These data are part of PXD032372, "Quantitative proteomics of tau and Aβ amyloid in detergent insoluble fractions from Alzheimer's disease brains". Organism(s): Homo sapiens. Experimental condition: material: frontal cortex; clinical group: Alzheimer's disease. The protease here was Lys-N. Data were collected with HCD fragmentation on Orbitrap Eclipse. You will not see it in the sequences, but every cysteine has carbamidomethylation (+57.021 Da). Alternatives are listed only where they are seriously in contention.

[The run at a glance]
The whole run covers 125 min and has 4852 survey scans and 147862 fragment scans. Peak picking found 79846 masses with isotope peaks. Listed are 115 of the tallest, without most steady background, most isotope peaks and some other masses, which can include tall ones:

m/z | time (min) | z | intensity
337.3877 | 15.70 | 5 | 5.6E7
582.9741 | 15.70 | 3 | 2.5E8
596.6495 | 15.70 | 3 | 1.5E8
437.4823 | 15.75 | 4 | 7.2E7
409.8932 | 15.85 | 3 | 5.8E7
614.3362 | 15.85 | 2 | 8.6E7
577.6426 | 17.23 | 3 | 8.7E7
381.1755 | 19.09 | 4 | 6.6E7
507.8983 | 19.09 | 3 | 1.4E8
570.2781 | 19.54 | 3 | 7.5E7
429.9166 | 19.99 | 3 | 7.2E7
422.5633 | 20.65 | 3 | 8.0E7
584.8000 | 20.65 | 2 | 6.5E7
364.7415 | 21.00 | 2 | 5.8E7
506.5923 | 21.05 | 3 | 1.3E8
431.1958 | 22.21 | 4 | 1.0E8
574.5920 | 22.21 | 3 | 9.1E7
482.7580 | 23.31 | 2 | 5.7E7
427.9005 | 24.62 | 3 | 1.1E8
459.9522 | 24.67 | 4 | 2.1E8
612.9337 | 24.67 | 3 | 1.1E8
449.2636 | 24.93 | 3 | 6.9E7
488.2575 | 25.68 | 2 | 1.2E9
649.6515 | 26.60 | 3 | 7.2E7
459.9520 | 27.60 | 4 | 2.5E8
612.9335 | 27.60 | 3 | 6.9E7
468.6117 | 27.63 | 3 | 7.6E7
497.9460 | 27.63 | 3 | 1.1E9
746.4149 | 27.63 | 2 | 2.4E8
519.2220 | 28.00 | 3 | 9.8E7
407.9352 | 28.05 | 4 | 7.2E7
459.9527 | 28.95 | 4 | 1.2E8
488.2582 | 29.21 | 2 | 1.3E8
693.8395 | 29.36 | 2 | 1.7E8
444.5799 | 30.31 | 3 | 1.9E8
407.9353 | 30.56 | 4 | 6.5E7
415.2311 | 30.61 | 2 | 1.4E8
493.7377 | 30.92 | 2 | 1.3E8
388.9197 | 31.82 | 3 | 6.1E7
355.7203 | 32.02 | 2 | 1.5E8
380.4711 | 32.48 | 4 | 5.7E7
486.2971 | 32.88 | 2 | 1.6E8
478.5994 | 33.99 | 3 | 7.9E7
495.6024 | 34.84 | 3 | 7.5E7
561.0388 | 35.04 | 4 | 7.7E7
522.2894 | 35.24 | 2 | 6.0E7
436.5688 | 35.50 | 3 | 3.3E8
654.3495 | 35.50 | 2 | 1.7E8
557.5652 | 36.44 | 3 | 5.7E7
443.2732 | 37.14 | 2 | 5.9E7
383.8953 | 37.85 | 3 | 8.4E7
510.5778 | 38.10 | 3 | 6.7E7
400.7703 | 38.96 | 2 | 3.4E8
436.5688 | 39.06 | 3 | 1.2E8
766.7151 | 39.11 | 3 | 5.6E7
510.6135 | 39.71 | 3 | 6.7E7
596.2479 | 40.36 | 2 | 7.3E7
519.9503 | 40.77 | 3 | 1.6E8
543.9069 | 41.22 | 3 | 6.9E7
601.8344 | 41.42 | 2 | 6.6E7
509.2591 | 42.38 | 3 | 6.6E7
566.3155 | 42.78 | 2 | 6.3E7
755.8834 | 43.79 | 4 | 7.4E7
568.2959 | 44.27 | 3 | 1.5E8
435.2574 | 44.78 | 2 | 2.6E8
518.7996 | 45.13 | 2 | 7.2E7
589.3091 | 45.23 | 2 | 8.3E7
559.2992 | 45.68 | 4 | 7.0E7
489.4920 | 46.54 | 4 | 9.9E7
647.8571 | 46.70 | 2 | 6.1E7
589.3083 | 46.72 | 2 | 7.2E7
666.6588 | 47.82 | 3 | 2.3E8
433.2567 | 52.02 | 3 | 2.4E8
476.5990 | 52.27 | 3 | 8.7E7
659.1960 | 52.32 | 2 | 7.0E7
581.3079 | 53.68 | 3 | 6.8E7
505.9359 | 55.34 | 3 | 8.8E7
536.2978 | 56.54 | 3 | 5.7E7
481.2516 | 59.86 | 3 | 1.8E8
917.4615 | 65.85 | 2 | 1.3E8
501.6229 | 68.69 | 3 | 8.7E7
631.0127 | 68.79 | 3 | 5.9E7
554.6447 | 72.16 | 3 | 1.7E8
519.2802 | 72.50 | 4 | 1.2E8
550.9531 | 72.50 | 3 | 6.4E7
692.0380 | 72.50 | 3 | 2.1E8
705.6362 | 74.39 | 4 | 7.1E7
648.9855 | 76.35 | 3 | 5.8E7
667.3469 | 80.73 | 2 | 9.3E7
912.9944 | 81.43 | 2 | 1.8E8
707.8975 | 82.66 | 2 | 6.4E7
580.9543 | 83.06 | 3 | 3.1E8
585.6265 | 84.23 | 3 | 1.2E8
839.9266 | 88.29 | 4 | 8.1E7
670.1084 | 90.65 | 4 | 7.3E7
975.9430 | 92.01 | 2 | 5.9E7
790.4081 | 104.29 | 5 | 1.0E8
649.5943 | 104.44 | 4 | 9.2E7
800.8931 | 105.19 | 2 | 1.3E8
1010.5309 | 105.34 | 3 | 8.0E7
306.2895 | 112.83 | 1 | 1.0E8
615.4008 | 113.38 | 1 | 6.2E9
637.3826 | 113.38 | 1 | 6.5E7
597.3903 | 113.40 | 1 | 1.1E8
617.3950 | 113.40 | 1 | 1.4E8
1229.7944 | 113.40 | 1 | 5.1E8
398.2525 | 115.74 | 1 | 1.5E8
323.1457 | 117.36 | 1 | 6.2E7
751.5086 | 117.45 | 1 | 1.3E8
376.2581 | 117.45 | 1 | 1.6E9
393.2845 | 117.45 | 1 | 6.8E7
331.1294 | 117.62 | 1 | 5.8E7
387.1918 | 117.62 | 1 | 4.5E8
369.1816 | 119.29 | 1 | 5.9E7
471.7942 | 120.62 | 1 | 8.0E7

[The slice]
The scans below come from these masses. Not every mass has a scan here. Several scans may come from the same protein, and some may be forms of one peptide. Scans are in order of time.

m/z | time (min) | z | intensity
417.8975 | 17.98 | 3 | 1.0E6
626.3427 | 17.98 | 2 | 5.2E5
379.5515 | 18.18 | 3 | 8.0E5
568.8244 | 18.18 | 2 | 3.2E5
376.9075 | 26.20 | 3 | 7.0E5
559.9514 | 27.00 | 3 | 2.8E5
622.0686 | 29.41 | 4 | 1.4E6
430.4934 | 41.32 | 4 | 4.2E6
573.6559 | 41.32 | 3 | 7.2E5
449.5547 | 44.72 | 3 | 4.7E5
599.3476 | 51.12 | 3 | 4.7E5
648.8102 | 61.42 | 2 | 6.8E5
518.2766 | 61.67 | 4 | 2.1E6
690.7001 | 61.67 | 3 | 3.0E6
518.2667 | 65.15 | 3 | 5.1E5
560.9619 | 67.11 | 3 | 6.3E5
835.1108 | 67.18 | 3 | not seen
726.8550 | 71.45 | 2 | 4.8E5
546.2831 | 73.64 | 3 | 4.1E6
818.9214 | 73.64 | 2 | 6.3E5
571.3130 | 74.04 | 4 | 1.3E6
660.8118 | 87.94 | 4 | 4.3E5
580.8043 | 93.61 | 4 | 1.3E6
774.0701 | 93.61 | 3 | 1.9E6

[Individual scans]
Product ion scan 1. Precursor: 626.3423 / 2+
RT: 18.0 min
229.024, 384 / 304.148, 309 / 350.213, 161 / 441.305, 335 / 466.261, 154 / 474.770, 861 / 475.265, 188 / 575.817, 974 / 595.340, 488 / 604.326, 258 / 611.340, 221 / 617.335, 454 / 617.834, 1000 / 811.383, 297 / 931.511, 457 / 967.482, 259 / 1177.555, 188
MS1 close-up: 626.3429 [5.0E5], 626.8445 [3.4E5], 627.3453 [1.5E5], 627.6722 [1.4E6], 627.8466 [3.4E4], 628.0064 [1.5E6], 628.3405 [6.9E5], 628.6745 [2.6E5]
Fragment ions: y3 = 304.148 | y8 = 811.383 | y9 = 967.482 | b3 = 441.305 | b8++ = 474.770 | b8-NH3 = 931.511 | b8-NH3++ = 466.261 | precursor-H2O++ = 617.335 | precursor-NH3++ = 617.834
Putative IDs: {"KRRPPSPEPST": "very likely"}

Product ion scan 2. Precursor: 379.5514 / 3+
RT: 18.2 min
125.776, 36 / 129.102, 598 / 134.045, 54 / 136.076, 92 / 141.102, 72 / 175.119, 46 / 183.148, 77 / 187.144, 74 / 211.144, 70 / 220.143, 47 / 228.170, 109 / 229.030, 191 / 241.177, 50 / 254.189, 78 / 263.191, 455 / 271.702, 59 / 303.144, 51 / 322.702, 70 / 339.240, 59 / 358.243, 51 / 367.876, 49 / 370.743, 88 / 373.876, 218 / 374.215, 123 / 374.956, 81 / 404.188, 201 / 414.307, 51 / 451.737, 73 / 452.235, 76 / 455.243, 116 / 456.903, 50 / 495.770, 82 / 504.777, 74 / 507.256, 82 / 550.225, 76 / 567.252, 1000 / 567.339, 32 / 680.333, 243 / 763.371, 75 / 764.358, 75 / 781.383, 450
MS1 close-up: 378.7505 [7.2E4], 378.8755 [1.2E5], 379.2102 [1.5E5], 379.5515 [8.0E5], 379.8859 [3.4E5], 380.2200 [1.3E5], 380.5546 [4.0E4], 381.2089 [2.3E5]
Fragment ions: y1 = 134.045 | y3 = 404.188 | y4 = 567.252 | y5 = 680.333 | y6 = 781.383 | y7++ = 455.243 | y8++ = 504.777 | b2 = 228.170 | y4-NH3 = 550.225 | y6-H2O = 763.371 | y6-NH3 = 764.358 | y8-H2O++ = 495.770 | b2-NH3 = 211.144 | b3-NH3 = 339.240 | precursor-NH3+++ = 373.876 | immonium Y = 136.076
Putative IDs: {"KVKTIYRND": "near certain"}

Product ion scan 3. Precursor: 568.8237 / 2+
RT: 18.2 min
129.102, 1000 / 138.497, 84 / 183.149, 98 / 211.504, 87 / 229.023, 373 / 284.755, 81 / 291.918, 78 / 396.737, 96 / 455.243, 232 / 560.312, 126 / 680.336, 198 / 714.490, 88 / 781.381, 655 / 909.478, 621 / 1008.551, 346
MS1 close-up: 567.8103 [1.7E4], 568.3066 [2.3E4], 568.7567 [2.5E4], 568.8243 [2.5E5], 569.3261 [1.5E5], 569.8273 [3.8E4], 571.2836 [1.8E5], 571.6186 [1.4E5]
Same neutral mass as scan 2, at another charge and at about the same time. The peaks in common include that scan's y5, y6 and y7++.
Fragment ions: y5 = 680.336 | y6 = 781.381 | y7 = 909.478 | y7++ = 455.243 | y8 = 1008.551 | precursor-NH3++ = 560.312
Putative IDs: {"KVKTIYRND": "near certain"}

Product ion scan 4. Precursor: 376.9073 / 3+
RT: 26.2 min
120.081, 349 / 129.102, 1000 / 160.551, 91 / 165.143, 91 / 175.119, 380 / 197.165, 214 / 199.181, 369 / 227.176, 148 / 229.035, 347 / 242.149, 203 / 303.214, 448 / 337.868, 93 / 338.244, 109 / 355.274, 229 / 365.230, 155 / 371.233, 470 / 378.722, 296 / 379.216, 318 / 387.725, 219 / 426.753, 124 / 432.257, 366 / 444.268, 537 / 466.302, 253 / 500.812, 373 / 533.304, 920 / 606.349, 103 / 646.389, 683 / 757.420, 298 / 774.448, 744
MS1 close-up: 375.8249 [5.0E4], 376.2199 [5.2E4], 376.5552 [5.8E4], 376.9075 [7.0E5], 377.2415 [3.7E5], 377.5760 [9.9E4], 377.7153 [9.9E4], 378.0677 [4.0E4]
Fragment ions: y1 = 175.119 | y2 = 303.214 | y3 = 432.257 | y4 = 533.304 | y5 = 646.389 | y6 = 774.448 | y6++ = 387.725 | y7++ = 444.268 | y8++ = 500.812 | b3 = 355.274 | y6-NH3 = 757.420 | y6-H2O++ = 378.722 | y6-NH3++ = 379.216 | b3-NH3 = 338.244 | b4-NH3 = 466.302 | precursor-NH3+++ = 371.233 | int(LL-CO) = 199.181 | int(LL) = 227.176 | int(LQ) = 242.149
Putative IDs: {"KLLQLTEKR": "near certain"}

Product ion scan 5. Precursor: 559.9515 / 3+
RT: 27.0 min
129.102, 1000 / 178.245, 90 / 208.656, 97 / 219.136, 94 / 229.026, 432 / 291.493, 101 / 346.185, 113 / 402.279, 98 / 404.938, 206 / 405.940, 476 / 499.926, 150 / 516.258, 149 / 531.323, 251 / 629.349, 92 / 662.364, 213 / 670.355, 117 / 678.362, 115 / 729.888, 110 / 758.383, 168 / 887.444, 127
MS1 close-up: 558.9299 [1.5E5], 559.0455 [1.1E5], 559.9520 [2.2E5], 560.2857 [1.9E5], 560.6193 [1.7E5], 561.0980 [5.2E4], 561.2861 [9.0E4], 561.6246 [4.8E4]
Fragment ions: y3 = 402.279 | y4 = 531.323 | y5 = 678.362 | b4 = 516.258 | b5 = 629.349 | b6 = 758.383 | y1-H2O = 129.102
Putative IDs: {"KQQMLENQM(ox)EVRK": "very likely", "KQQM(ox)LENQMEVRK": "long shot"}
The fragments leave the site open.

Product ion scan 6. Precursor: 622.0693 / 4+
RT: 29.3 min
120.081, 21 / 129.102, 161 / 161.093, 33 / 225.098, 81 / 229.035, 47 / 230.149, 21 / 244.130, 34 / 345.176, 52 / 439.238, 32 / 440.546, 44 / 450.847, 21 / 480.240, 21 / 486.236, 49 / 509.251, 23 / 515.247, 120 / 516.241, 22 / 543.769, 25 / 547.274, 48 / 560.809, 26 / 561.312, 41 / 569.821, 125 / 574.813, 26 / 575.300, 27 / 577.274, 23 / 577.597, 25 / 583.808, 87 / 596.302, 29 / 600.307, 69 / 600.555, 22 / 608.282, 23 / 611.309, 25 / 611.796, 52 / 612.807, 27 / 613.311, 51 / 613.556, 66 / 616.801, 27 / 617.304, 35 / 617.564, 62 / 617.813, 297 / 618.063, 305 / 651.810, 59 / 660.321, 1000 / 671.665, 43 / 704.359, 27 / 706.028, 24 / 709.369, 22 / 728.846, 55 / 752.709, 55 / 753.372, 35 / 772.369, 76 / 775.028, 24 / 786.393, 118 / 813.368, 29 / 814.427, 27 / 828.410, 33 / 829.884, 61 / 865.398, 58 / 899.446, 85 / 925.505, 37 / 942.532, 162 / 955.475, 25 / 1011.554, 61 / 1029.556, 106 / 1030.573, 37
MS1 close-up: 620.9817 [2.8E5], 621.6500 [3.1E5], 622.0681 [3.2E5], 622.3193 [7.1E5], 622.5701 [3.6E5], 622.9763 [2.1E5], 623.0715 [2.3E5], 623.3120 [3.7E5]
Fragment ions: y5 = 608.282 | y7++ = 439.238 | y9++ = 547.274 | y10++ = 611.796 | y11++ = 660.321 | y11+++ = 440.546 | y12++ = 728.846 | y12+++ = 486.236 | y13++ = 772.369 | y13+++ = 515.247 | y14++ = 829.884 | y15++ = 865.398 | y15+++ = 577.274 | y18+++ = 671.665 | y20+++ = 752.709 | y21+++ = 786.393 | b2 = 230.149 | b9 = 942.532 | b10 = 1029.556 | b11++ = 583.808 | y11-NH3++ = 651.810 | b9-NH3 = 925.505 | b10-H2O = 1011.554 | b11-H2O++ = 574.813 | b11-NH3++ = 575.300 | precursor-H2O++++ = 617.564 | precursor-NH3++++ = 617.813 | int(SH) = 225.098 | precursor-NH3++++ iso1 = 618.063
Putative IDs: {"KTSRALVADSHPESERISMRQS": "near certain"}

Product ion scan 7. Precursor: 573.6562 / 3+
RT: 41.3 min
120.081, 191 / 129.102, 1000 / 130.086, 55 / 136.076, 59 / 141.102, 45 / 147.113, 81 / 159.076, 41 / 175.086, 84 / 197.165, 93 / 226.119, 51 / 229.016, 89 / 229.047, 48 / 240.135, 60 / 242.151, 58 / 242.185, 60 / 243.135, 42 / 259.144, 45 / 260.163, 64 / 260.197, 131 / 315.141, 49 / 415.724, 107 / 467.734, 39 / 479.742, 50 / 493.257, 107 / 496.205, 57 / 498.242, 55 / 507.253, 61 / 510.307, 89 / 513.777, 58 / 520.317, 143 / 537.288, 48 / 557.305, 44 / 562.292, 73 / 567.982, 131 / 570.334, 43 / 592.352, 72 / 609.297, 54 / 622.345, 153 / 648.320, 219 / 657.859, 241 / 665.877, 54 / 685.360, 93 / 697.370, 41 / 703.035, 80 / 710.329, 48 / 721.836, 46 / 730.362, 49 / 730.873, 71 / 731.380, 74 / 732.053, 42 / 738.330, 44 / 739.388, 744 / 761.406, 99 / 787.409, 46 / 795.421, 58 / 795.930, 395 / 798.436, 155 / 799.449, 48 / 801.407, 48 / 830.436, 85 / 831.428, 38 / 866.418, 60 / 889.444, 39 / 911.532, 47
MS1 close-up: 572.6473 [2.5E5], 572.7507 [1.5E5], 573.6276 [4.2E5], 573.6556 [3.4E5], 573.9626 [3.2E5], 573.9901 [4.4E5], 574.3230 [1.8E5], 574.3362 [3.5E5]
Fragment ions: y4++ = 259.144 | y7 = 830.436 | y7++ = 415.724 | y9++ = 537.288 | y11++ = 622.345 | y12++ = 657.859 | y13++ = 739.388 | y14++ = 795.930 | b2 = 242.185 | y13-NH3++ = 730.873 | y14-NH3++ = 787.409 | precursor-NH3+++ = 567.982 | int(AGL) = 242.151 | immonium Y = 136.076 | y13-NH3++ iso1 = 731.380
Putative IDs: {"KLYAGLKDLAEERRG": "near certain"}

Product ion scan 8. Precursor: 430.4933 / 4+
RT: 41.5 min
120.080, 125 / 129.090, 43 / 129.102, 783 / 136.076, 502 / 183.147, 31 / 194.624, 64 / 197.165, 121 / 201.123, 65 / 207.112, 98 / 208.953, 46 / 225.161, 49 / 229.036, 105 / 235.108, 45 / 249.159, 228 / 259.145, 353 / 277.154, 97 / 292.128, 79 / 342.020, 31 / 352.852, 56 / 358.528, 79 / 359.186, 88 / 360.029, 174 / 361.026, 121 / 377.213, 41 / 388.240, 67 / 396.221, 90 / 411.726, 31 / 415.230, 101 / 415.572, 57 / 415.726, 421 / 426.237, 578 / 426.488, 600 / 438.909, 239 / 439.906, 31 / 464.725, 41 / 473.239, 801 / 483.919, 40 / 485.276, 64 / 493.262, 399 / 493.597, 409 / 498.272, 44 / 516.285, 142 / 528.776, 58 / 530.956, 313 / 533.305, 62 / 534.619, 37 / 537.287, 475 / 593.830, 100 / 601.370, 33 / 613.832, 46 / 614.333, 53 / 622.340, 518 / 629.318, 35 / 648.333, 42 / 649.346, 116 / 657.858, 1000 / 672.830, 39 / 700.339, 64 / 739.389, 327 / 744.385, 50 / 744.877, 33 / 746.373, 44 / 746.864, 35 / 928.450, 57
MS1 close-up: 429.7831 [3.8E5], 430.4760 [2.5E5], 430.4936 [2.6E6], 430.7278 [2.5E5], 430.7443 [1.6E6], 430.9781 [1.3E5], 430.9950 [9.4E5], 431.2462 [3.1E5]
The same neutral mass as scan 7, in a different charge state and at about the same time. Recurring here: scan 7's y4++, y7++, y9++, y11++, y12++ and y13++.
Fragment ions: y3 = 388.240 | y3++ = 194.624 | y4++ = 259.145 | y6++ = 359.186 | y7++ = 415.726 | y8++ = 473.239 | y9++ = 537.287 | y9+++ = 358.528 | y10++ = 593.830 | y10+++ = 396.221 | y11++ = 622.340 | y11+++ = 415.230 | y12++ = 657.858 | y12+++ = 438.909 | y13++ = 739.389 | y13+++ = 493.262 | y14+++ = 530.956 | b5 = 533.305 | y6-NH3 = 700.339 | y8-NH3 = 928.450 | y8-NH3++ = 464.725 | y9-NH3++ = 528.776 | y11-NH3++ = 613.832 | y12-NH3++ = 649.346 | b2-NH3 = 225.161 | b5-NH3 = 516.285 | precursor-NH3++++ = 426.237 | int(YA-CO) = 207.112 | int(YA) = 235.108 | int(LY-CO) = 249.159 | int(LY) = 277.154 | int(YAG) = 292.128 | immonium Y = 136.076 | precursor-NH3++++ iso1 = 426.488 | y13+++ iso1 = 493.597 | y11-NH3++ iso1 = 614.333
Putative IDs: {"KLYAGLKDLAEERRG": "near certain"}

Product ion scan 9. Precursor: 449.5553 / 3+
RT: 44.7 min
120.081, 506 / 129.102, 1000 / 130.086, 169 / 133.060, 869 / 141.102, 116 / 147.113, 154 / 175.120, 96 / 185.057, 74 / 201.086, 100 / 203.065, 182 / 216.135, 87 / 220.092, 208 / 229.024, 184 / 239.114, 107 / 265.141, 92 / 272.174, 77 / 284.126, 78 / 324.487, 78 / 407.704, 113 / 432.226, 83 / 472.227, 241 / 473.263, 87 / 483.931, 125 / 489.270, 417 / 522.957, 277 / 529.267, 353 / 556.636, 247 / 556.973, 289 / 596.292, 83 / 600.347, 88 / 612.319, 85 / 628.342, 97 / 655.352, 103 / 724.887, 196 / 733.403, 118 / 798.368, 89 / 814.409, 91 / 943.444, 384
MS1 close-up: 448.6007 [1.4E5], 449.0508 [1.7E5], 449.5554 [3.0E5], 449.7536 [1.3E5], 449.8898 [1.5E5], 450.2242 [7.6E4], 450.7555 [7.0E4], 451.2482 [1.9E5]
Fragment ions: y1 = 133.060 | y2 = 220.092 | b5 = 612.319 | b7 = 814.409 | b7++ = 407.704 | b8 = 943.444 | b8++ = 472.227 | y2-NH3 = 203.065 | immonium F = 120.081
Putative IDs: {"KHQAFMAELASN": "very likely"}

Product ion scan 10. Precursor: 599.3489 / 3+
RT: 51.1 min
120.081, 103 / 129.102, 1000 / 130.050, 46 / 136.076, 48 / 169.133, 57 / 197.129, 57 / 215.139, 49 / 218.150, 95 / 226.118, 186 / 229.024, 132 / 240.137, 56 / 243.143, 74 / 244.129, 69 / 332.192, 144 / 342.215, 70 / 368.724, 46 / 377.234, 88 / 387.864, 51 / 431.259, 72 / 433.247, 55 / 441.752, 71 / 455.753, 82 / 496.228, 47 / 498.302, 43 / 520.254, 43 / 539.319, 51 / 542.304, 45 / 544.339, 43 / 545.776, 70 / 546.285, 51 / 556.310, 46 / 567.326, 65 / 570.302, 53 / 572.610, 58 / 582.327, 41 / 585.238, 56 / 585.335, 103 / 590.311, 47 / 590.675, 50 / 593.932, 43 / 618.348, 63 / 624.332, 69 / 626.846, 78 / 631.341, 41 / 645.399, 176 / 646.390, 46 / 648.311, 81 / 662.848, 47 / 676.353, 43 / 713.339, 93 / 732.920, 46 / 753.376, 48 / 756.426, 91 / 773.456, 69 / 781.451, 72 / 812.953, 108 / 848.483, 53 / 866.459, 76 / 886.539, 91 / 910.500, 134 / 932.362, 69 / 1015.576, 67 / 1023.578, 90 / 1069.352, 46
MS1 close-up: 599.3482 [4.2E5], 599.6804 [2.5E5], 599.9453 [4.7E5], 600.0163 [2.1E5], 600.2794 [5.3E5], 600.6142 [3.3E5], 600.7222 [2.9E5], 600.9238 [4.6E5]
Fragment ions: y2 = 218.150 | y3 = 332.192 | y4 = 431.259 | y5 = 544.339 | y6 = 645.399 | y7 = 773.456 | y8 = 886.539 | y9 = 1015.576 | b2 = 243.143 | b3 = 342.215 | b5 = 585.335 | b7 = 781.451 | b8 = 910.500 | b8++ = 455.753 | b9 = 1023.578 | b11++ = 626.846 | b13++ = 732.920 | y7-NH3 = 756.426 | b2-NH3 = 226.118 | b5-H2O = 567.326
Putative IDs: {"KNVKDPVEIQTLVNKA": "near certain"}

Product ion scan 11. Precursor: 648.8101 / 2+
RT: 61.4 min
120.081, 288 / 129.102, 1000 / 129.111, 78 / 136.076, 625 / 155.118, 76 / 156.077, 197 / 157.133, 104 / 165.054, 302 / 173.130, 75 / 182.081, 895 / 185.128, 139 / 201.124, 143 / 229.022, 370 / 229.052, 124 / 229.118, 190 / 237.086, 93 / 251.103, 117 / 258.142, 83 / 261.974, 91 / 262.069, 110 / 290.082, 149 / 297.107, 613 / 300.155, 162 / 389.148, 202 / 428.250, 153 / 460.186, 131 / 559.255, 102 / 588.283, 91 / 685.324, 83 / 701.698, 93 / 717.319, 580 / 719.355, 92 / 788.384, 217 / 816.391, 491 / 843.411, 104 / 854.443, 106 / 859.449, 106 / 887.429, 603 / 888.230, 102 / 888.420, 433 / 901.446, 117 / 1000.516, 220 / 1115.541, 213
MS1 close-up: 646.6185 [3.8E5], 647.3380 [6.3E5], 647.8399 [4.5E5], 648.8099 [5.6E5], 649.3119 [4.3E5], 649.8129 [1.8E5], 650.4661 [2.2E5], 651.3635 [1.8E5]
Fragment ions: y1 = 182.081 | y2 = 297.107 | b2 = 258.142 | b4 = 428.250 | b5 = 588.283 | b6 = 717.319 | b7 = 816.391 | b8 = 887.429 | b9 = 1000.516 | b10 = 1115.541 | int(AL-CO) = 157.133 | int(AL) = 185.128 | int(EV-CO) = 201.124 | int(EV) = 229.118 | int(CE) = 290.082 | int(EAV) = 300.155 | int(VCE) = 389.148 | int(EAVC) = 460.186 | immonium Y = 136.076
Putative IDs: {"KEAVCEVALDY": "near certain"}

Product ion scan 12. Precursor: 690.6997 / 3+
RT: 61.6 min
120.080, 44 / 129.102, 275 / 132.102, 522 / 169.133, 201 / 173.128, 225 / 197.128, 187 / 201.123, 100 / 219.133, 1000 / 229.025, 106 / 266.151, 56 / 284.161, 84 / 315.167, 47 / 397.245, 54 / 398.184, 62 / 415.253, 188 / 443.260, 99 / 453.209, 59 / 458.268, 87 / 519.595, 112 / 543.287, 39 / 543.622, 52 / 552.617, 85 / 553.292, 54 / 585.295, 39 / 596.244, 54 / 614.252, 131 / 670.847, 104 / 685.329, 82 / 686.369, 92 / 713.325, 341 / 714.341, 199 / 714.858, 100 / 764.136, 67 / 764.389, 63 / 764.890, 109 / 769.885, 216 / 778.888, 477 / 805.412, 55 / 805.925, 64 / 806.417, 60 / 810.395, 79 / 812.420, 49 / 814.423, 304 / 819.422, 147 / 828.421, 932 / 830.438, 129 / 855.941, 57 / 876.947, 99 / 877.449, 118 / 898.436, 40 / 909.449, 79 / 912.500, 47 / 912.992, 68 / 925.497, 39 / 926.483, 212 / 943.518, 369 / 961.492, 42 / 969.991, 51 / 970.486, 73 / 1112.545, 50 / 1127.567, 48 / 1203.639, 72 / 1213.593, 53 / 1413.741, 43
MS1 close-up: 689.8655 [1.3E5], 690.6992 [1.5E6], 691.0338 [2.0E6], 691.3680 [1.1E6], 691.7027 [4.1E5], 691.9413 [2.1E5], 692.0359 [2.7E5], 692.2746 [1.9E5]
Fragment ions: y1 = 132.102 | y2 = 219.133 | y4 = 415.253 | y10 = 1127.567 | y16++ = 814.423 | b3 = 315.167 | b4 = 443.260 | b9 = 830.438 | b10 = 943.518 | b12 = 1203.639 | b13++ = 670.847 | b15++ = 778.888 | b16++ = 828.421 | b17++ = 876.947 | b18++ = 926.483 | b19++ = 969.991 | y2-H2O = 201.123 | y4-H2O = 397.245 | y16-H2O++ = 805.412 | b9-H2O = 812.420 | b10-H2O = 925.497 | b15-H2O++ = 769.885 | b16-H2O++ = 819.422 | b19-NH3++ = 961.492 | int(VP-CO) = 169.133 | int(VP) = 197.128 | int(PVS-H2O) = 266.151 | int(PVS) = 284.161 | int(PYH) = 398.184 | int(HSEV) = 453.209 | int(PYHSE) = 614.252 | int(PYHSEV) = 713.325 | b17++ iso1 = 877.449 | b19++ iso1 = 970.486
Putative IDs: {"KDAKTAASGIPYHSEVPVSL": "near certain"}

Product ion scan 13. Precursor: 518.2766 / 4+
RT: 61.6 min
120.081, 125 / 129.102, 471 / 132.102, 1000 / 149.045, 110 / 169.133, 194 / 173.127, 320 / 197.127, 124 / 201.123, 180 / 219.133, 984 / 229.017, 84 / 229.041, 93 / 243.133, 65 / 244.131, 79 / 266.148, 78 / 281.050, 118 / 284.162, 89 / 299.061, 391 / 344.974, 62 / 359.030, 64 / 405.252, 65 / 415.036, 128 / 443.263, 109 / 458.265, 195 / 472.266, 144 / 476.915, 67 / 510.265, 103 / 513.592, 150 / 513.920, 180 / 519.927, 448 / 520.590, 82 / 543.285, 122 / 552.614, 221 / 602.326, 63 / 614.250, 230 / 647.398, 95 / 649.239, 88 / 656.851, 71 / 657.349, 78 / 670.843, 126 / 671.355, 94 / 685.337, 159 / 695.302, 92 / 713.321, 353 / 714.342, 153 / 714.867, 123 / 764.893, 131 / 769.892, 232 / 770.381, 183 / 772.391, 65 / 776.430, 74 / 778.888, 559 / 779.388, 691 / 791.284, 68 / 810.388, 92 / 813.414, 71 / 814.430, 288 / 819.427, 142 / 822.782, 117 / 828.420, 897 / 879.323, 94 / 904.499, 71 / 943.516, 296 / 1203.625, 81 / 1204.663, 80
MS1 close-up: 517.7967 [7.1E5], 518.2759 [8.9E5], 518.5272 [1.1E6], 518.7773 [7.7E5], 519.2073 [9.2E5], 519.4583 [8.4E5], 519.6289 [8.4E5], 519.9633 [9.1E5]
The same neutral mass as scan 12, at another charge and at about the same time. The peaks in common include that scan's b10, b12, b13++, b15++, b16++, y1, y2 and y16++.
Fragment ions: y1 = 132.102 | y2 = 219.133 | y16++ = 814.430 | b2 = 244.131 | b4 = 443.263 | b10 = 943.516 | b10++ = 472.266 | b12 = 1203.625 | b12++ = 602.326 | b13++ = 670.843 | b15++ = 778.888 | b16++ = 828.420 | b16+++ = 552.614 | y2-H2O = 201.123 | b9-NH3 = 813.414 | b15-H2O++ = 769.892 | b15-NH3++ = 770.381 | b16-H2O++ = 819.427 | int(VP-CO) = 169.133 | int(VP) = 197.127 | int(PVS-H2O) = 266.148 | int(PVS) = 284.162 | int(PYHSEV) = 713.321 | b15++ iso1 = 779.388
Putative IDs: {"KDAKTAASGIPYHSEVPVSL": "very likely"}

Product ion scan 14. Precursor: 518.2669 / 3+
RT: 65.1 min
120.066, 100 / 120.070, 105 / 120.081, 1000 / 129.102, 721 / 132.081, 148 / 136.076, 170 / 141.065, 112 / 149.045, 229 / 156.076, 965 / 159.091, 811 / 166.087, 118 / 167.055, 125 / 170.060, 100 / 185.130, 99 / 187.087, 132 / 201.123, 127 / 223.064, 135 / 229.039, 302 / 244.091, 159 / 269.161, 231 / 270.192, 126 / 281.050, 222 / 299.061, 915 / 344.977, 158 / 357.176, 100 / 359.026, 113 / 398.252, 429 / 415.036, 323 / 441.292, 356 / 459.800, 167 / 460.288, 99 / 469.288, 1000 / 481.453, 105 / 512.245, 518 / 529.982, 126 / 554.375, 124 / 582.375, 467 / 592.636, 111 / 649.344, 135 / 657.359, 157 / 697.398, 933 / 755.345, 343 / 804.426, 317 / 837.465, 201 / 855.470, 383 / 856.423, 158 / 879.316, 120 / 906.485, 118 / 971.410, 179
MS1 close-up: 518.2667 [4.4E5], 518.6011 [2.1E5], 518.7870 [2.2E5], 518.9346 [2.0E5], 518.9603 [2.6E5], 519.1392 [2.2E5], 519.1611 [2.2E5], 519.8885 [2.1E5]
Fragment ions: y1 = 156.076 | y2 = 269.161 | y4 = 512.245 | y6 = 755.345 | y8 = 971.410 | b2 = 270.192 | b3 = 398.252 | b4 = 469.288 | b5 = 582.375 | b6 = 697.398 | b8 = 855.470 | b8-H2O = 837.465 | a4 = 441.292 | a5 = 554.375 | int(AL) = 185.130 | int(NE) = 244.091 | int(NEL) = 357.176 | immonium W = 159.091
Putative IDs: {"RLQALDTGWNELH": "near certain"}

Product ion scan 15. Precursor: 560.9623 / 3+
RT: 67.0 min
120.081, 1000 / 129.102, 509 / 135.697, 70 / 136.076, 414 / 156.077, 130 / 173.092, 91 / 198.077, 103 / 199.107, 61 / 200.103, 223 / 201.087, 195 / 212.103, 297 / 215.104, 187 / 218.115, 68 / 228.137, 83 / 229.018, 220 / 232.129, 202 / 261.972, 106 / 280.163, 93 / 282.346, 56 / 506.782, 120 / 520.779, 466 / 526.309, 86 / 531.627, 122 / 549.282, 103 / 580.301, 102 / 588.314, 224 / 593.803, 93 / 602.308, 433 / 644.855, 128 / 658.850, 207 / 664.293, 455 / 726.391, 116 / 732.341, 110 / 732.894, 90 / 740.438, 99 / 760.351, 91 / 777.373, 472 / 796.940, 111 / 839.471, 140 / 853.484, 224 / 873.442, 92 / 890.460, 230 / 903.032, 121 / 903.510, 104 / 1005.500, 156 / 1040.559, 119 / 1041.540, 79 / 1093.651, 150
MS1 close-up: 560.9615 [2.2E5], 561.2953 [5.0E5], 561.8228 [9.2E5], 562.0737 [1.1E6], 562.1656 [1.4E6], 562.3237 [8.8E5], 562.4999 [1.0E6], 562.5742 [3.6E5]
Fragment ions: y2 = 218.115 | b6 = 740.438 | b9 = 1040.559 | b9++ = 520.779 | b10++ = 602.308 | b11++ = 658.850 | y2-H2O = 200.103 | y2-NH3 = 201.087 | b10-NH3++ = 593.803 | immonium F = 120.081 | immonium Y = 136.076
Putative IDs: {"KLRLNDGNEYLFQA": "very likely"}

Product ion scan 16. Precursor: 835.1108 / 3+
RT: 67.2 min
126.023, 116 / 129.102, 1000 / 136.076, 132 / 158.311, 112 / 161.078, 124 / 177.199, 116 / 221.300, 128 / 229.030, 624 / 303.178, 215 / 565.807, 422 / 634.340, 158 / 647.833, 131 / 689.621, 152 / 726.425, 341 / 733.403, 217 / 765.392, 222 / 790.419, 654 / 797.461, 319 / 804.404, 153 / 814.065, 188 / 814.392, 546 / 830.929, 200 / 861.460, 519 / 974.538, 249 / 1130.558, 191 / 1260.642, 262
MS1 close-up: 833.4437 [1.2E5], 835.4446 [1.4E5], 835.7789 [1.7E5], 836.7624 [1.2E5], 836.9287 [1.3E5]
Fragment ions: y2 = 303.178 | y5 = 634.340 | y6 = 733.403 | y7 = 790.419 | y8 = 861.460 | y9 = 974.538 | y12 = 1260.642 | b10++ = 565.807 | b14++ = 765.392 | y7-CH4SO = 726.425 | y8-CH4SO = 797.461
Putative IDs: {"KTKVIESTQDLGNDLAGVM(ox)ALQR": "very likely"}

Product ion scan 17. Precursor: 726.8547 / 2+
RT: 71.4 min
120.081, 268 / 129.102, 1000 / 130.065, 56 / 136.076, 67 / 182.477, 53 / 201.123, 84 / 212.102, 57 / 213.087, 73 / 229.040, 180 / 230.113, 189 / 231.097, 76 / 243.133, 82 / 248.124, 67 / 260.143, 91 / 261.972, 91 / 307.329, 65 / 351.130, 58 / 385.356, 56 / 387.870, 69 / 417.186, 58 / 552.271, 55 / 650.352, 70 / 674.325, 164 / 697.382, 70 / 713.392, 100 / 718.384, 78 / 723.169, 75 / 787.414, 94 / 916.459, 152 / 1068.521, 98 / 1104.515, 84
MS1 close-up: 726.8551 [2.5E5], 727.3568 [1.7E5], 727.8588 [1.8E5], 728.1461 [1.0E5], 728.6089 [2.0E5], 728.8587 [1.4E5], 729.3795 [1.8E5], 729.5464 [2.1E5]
Fragment ions: y2 = 248.124 | b2 = 260.143 | b5 = 674.325 | b6 = 787.414 | b7 = 916.459 | y2-H2O = 230.113 | y2-NH3 = 231.097
Putative IDs: {"KMWEVLESTTQT": "very likely"}

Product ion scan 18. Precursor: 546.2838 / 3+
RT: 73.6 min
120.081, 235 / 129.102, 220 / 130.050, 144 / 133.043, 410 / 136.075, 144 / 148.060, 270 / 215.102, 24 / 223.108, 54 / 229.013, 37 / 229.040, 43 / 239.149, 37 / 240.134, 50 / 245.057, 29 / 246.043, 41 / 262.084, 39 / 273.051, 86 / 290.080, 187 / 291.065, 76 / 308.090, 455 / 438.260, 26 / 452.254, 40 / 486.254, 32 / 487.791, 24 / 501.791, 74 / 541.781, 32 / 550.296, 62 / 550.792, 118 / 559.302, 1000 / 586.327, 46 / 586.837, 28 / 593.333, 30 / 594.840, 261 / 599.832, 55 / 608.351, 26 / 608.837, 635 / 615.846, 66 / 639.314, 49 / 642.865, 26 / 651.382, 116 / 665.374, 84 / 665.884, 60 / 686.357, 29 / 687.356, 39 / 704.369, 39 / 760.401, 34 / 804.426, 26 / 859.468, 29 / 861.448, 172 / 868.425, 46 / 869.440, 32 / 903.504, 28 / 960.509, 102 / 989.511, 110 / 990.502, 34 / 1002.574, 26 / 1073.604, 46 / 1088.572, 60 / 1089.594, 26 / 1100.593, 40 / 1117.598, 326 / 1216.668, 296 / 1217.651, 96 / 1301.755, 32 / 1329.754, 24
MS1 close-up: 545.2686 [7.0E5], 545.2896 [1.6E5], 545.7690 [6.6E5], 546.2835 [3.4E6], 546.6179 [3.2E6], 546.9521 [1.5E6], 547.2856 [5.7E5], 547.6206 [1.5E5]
Fragment ions: y1 = 148.060 | y2 = 308.090 | b7 = 903.504 | b7++ = 452.254 | b8 = 1002.574 | b8++ = 501.791 | b9 = 1117.598 | b9++ = 559.302 | b10 = 1216.668 | b10++ = 608.837 | b11 = 1329.754 | b11++ = 665.374 | y1-H2O = 130.050 | y2-H2O = 290.080 | b2-H2O = 239.149 | b2-NH3 = 240.134 | b2-H2O++ = 120.081 | b9-H2O++ = 550.296 | b9-NH3++ = 550.792 | b10-H2O++ = 599.832 | a11 = 1301.755 | int(VD) = 215.102 | immonium C(cam) = 133.043
Putative IDs: {"KQTFERLVDVICE": "near certain"}

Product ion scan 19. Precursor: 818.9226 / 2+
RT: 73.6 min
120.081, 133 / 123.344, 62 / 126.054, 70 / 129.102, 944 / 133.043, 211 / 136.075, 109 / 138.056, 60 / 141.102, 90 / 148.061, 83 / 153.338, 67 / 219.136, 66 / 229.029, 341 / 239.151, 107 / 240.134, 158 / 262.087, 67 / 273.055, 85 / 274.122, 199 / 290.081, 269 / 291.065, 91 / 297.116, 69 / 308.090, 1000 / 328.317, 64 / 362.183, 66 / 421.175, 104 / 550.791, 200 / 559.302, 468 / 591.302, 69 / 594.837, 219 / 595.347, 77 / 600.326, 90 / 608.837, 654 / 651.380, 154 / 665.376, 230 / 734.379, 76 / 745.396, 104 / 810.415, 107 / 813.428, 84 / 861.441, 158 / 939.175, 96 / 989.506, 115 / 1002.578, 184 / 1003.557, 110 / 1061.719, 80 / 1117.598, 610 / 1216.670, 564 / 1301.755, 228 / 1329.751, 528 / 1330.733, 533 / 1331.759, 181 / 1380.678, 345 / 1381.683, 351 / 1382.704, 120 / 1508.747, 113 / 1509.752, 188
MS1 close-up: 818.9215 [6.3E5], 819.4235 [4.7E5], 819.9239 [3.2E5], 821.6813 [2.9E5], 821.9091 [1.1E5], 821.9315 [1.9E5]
Same neutral mass as scan 18, in a different charge state and at about the same time. Shared peaks include that scan's b9, b9++, b10, b10++, b11, b11++, y1 and y2.
Fragment ions: y1 = 148.061 | y2 = 308.090 | y3 = 421.175 | y11 = 1380.678 | y12 = 1508.747 | b8 = 1002.578 | b9 = 1117.598 | b9++ = 559.302 | b10 = 1216.670 | b10++ = 608.837 | b11 = 1329.751 | b11++ = 665.376 | b12++ = 745.396 | y2-H2O = 290.081 | b2-H2O = 239.151 | b2-NH3 = 240.134 | b9-NH3++ = 550.791 | b10-NH3++ = 600.326 | a11 = 1301.755 | precursor-NH3++ = 810.415 | int(IC) = 274.122 | immonium F = 120.081 | immonium C(cam) = 133.043 | y11 iso1 = 1381.683 | y12 iso1 = 1509.752
Putative IDs: {"KQTFERLVDVICE": "near certain"}

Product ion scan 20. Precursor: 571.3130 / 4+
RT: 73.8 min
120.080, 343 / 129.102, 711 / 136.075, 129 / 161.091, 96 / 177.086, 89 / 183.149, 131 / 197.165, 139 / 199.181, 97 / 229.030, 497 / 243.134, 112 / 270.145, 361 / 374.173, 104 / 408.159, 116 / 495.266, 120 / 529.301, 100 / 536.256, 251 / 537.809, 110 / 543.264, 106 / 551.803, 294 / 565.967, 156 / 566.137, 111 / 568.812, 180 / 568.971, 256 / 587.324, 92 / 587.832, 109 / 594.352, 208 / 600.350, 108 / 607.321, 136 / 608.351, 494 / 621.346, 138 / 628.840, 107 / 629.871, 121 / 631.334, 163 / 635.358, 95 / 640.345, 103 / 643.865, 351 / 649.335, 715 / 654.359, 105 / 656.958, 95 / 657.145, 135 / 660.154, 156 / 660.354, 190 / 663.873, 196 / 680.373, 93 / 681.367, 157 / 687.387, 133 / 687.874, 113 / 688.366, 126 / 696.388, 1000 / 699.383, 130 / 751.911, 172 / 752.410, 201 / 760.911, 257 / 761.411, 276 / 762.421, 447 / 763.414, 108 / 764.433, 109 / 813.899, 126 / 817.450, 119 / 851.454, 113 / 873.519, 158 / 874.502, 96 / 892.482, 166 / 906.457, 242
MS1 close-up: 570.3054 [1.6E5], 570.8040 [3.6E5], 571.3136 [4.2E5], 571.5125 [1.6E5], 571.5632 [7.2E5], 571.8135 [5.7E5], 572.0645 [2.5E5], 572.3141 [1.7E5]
Fragment ions: y2 = 177.086 | y6 = 654.359 | y12++ = 696.388 | y13++ = 760.911 | y14++ = 817.450 | b4 = 536.256 | b5 = 649.335 | b6 = 762.421 | y7-H2O = 764.433 | y12-H2O++ = 687.387 | y12-NH3++ = 687.874 | y13-H2O++ = 751.911 | b5-H2O = 631.334 | precursor+++ = 761.411 | int(MEL) = 374.173 | int(FME) = 408.159 | immonium F = 120.080 | y13-H2O++ iso1 = 752.410
Putative IDs: {"KFMELLEPLNERKHNLLAS": "very likely"}

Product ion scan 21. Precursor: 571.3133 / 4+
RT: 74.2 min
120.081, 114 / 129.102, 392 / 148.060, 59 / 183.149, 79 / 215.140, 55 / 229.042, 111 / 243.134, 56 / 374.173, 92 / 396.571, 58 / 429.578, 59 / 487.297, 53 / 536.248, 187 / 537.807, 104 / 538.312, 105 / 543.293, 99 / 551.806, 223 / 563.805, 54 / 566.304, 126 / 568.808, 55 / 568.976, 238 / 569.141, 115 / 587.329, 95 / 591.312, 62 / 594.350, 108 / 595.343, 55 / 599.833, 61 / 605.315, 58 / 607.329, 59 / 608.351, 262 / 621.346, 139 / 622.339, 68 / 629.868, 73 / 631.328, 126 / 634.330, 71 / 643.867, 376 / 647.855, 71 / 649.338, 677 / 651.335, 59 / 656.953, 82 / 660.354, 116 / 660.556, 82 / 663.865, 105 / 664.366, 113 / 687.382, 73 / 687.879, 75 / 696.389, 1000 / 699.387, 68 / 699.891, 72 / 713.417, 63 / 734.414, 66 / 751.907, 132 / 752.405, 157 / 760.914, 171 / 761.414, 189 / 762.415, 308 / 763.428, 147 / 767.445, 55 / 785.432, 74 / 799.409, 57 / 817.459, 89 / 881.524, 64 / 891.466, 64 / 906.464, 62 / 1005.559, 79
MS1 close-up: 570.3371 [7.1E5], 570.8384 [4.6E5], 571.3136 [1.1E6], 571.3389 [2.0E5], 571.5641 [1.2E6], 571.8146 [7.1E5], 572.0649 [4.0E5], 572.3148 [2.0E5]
Same precursor as scan 20 and at about the same time. The peaks in common include scan 20's b4, b5, b6, y12++, y13++ and y14++.
Fragment ions: y10++ = 591.312 | y11++ = 647.855 | y12++ = 696.389 | y13++ = 760.914 | y14++ = 817.459 | b4 = 536.248 | b5 = 649.338 | b6 = 762.415 | b7 = 891.466 | y12-H2O++ = 687.382 | y12-NH3++ = 687.879 | y13-H2O++ = 751.907 | y13-NH3++ = 752.405 | b5-H2O = 631.328 | precursor+++ = 761.414 | int(MEL) = 374.173 | immonium F = 120.081
Putative IDs: {"KFMELLEPLNERKHNLLAS": "very likely"}

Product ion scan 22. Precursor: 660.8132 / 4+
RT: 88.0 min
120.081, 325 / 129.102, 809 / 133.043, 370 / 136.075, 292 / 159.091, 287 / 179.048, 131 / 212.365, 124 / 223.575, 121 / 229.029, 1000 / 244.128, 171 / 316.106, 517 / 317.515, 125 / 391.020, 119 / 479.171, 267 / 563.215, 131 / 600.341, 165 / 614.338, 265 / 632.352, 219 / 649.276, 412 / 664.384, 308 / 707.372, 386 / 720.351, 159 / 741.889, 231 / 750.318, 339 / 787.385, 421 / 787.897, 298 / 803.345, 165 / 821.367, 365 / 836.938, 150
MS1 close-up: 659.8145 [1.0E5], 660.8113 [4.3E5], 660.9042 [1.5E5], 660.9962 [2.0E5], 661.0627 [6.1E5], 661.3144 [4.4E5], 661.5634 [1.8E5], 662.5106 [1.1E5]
Fragment ions: y1 = 179.048 | y2 = 316.106 | y3 = 479.171 | y5 = 649.276 | y6 = 750.318 | y7 = 821.367 | b11++ = 614.338 | b13++ = 707.372 | b14++ = 787.385 | y7-H2O = 803.345 | immonium C(cam) = 133.043 | immonium Y = 136.075 | immonium W = 159.091
Putative IDs: {"KLDELGSKGLWADCVM(ox)ATGLYHC": "very likely"}

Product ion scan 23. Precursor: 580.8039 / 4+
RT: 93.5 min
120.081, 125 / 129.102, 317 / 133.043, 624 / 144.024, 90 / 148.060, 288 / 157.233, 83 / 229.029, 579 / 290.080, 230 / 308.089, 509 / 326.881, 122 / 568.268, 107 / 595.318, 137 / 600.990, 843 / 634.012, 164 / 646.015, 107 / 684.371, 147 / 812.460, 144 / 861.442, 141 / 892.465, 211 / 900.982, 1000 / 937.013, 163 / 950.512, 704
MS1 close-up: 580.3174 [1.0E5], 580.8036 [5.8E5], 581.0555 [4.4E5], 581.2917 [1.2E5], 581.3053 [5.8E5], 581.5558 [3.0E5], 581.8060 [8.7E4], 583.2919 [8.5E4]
Compared with scan 19, the neutral mass is about 683.36 Da heavier. Shared peaks include that scan's y1 and y2. Moved by the same mass, divided by the ion's charge: that scan's b9++ to 900.982 (b15++ here), b10++ to 950.512 (b16++ here).
Fragment ions: y1 = 148.060 | y2 = 308.089 | b6 = 684.371 | b7 = 812.460 | b15++ = 900.982 | b15+++ = 600.990 | b16++ = 950.512 | b16+++ = 634.012 | y2-H2O = 290.080 | b5-NH3 = 568.268 | b15-NH3++ = 892.465 | immonium F = 120.081 | immonium C(cam) = 133.043
Putative IDs: {"KDNINVKQTFERLVDVICE": "very likely"}

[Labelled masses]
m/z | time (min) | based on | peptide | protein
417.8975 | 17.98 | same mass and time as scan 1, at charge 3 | KRRPPSPEPST | SPTBN1
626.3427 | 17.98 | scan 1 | KRRPPSPEPST | SPTBN1
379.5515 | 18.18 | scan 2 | KVKTIYRND | RAB3A
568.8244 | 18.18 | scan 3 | KVKTIYRND | RAB3A
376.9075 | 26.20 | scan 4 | KLLQLTEKR | SPTBN1
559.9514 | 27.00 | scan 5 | KQQMLENQM(ox)EVRK (site uncertain) | SPTBN1
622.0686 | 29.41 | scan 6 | KTSRALVADSHPESERISMRQS | SPTBN1
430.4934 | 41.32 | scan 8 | KLYAGLKDLAEERRG | SPTBN1
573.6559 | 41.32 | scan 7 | KLYAGLKDLAEERRG | SPTBN1
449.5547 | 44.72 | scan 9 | KHQAFMAELASN | SPTBN1
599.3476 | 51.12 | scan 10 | KNVKDPVEIQTLVNKA | LYRM4
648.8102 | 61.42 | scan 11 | KEAVCEVALDY | SPTBN1
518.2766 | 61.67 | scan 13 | KDAKTAASGIPYHSEVPVSL | SPTBN1
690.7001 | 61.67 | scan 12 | KDAKTAASGIPYHSEVPVSL | SPTBN1
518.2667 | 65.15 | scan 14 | RLQALDTGWNELH | SPTBN1
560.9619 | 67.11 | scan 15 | KLRLNDGNEYLFQA | SPTBN1
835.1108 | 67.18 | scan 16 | KTKVIESTQDLGNDLAGVM(ox)ALQR | SPTBN1
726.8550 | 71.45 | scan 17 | KMWEVLESTTQT | SPTBN1
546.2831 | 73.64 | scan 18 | KQTFERLVDVICE | RAB3A
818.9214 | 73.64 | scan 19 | KQTFERLVDVICE | RAB3A
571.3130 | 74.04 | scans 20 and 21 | KFMELLEPLNERKHNLLAS | SPTBN1
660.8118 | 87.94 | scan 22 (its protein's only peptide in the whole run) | KLDELGSKGLWADCVM(ox)ATGLYHC | CLDN11 (rests on one peptide)
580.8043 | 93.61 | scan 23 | KDNINVKQTFERLVDVICE | RAB3A
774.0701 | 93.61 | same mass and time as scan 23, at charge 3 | KDNINVKQTFERLVDVICE | RAB3A

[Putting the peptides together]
- Scans 1, 4, 5, 6, 7, 8, 9, 11, 12, 13, 14, 15, 16, 17, 20 and 21: 13 peptides of Spectrin beta chain, non-erythrocytic 1 (SPTBN1, Q01082). These scans cover residues 974-996, 1143-1155, 1315-1326, 1360-1371, 1421-1433, 1466-1484, 1653-1674, 1678-1692, 1991-1999, 2097-2107, 2238-2268 and 2276-2289 of its 2364 residues.
- Scans 2, 3, 18, 19 and 23: 3 peptides of Ras-related protein Rab-3A (RAB3A, P20336). These scans cover residues 60-68 and 167-185 of its 220 residues.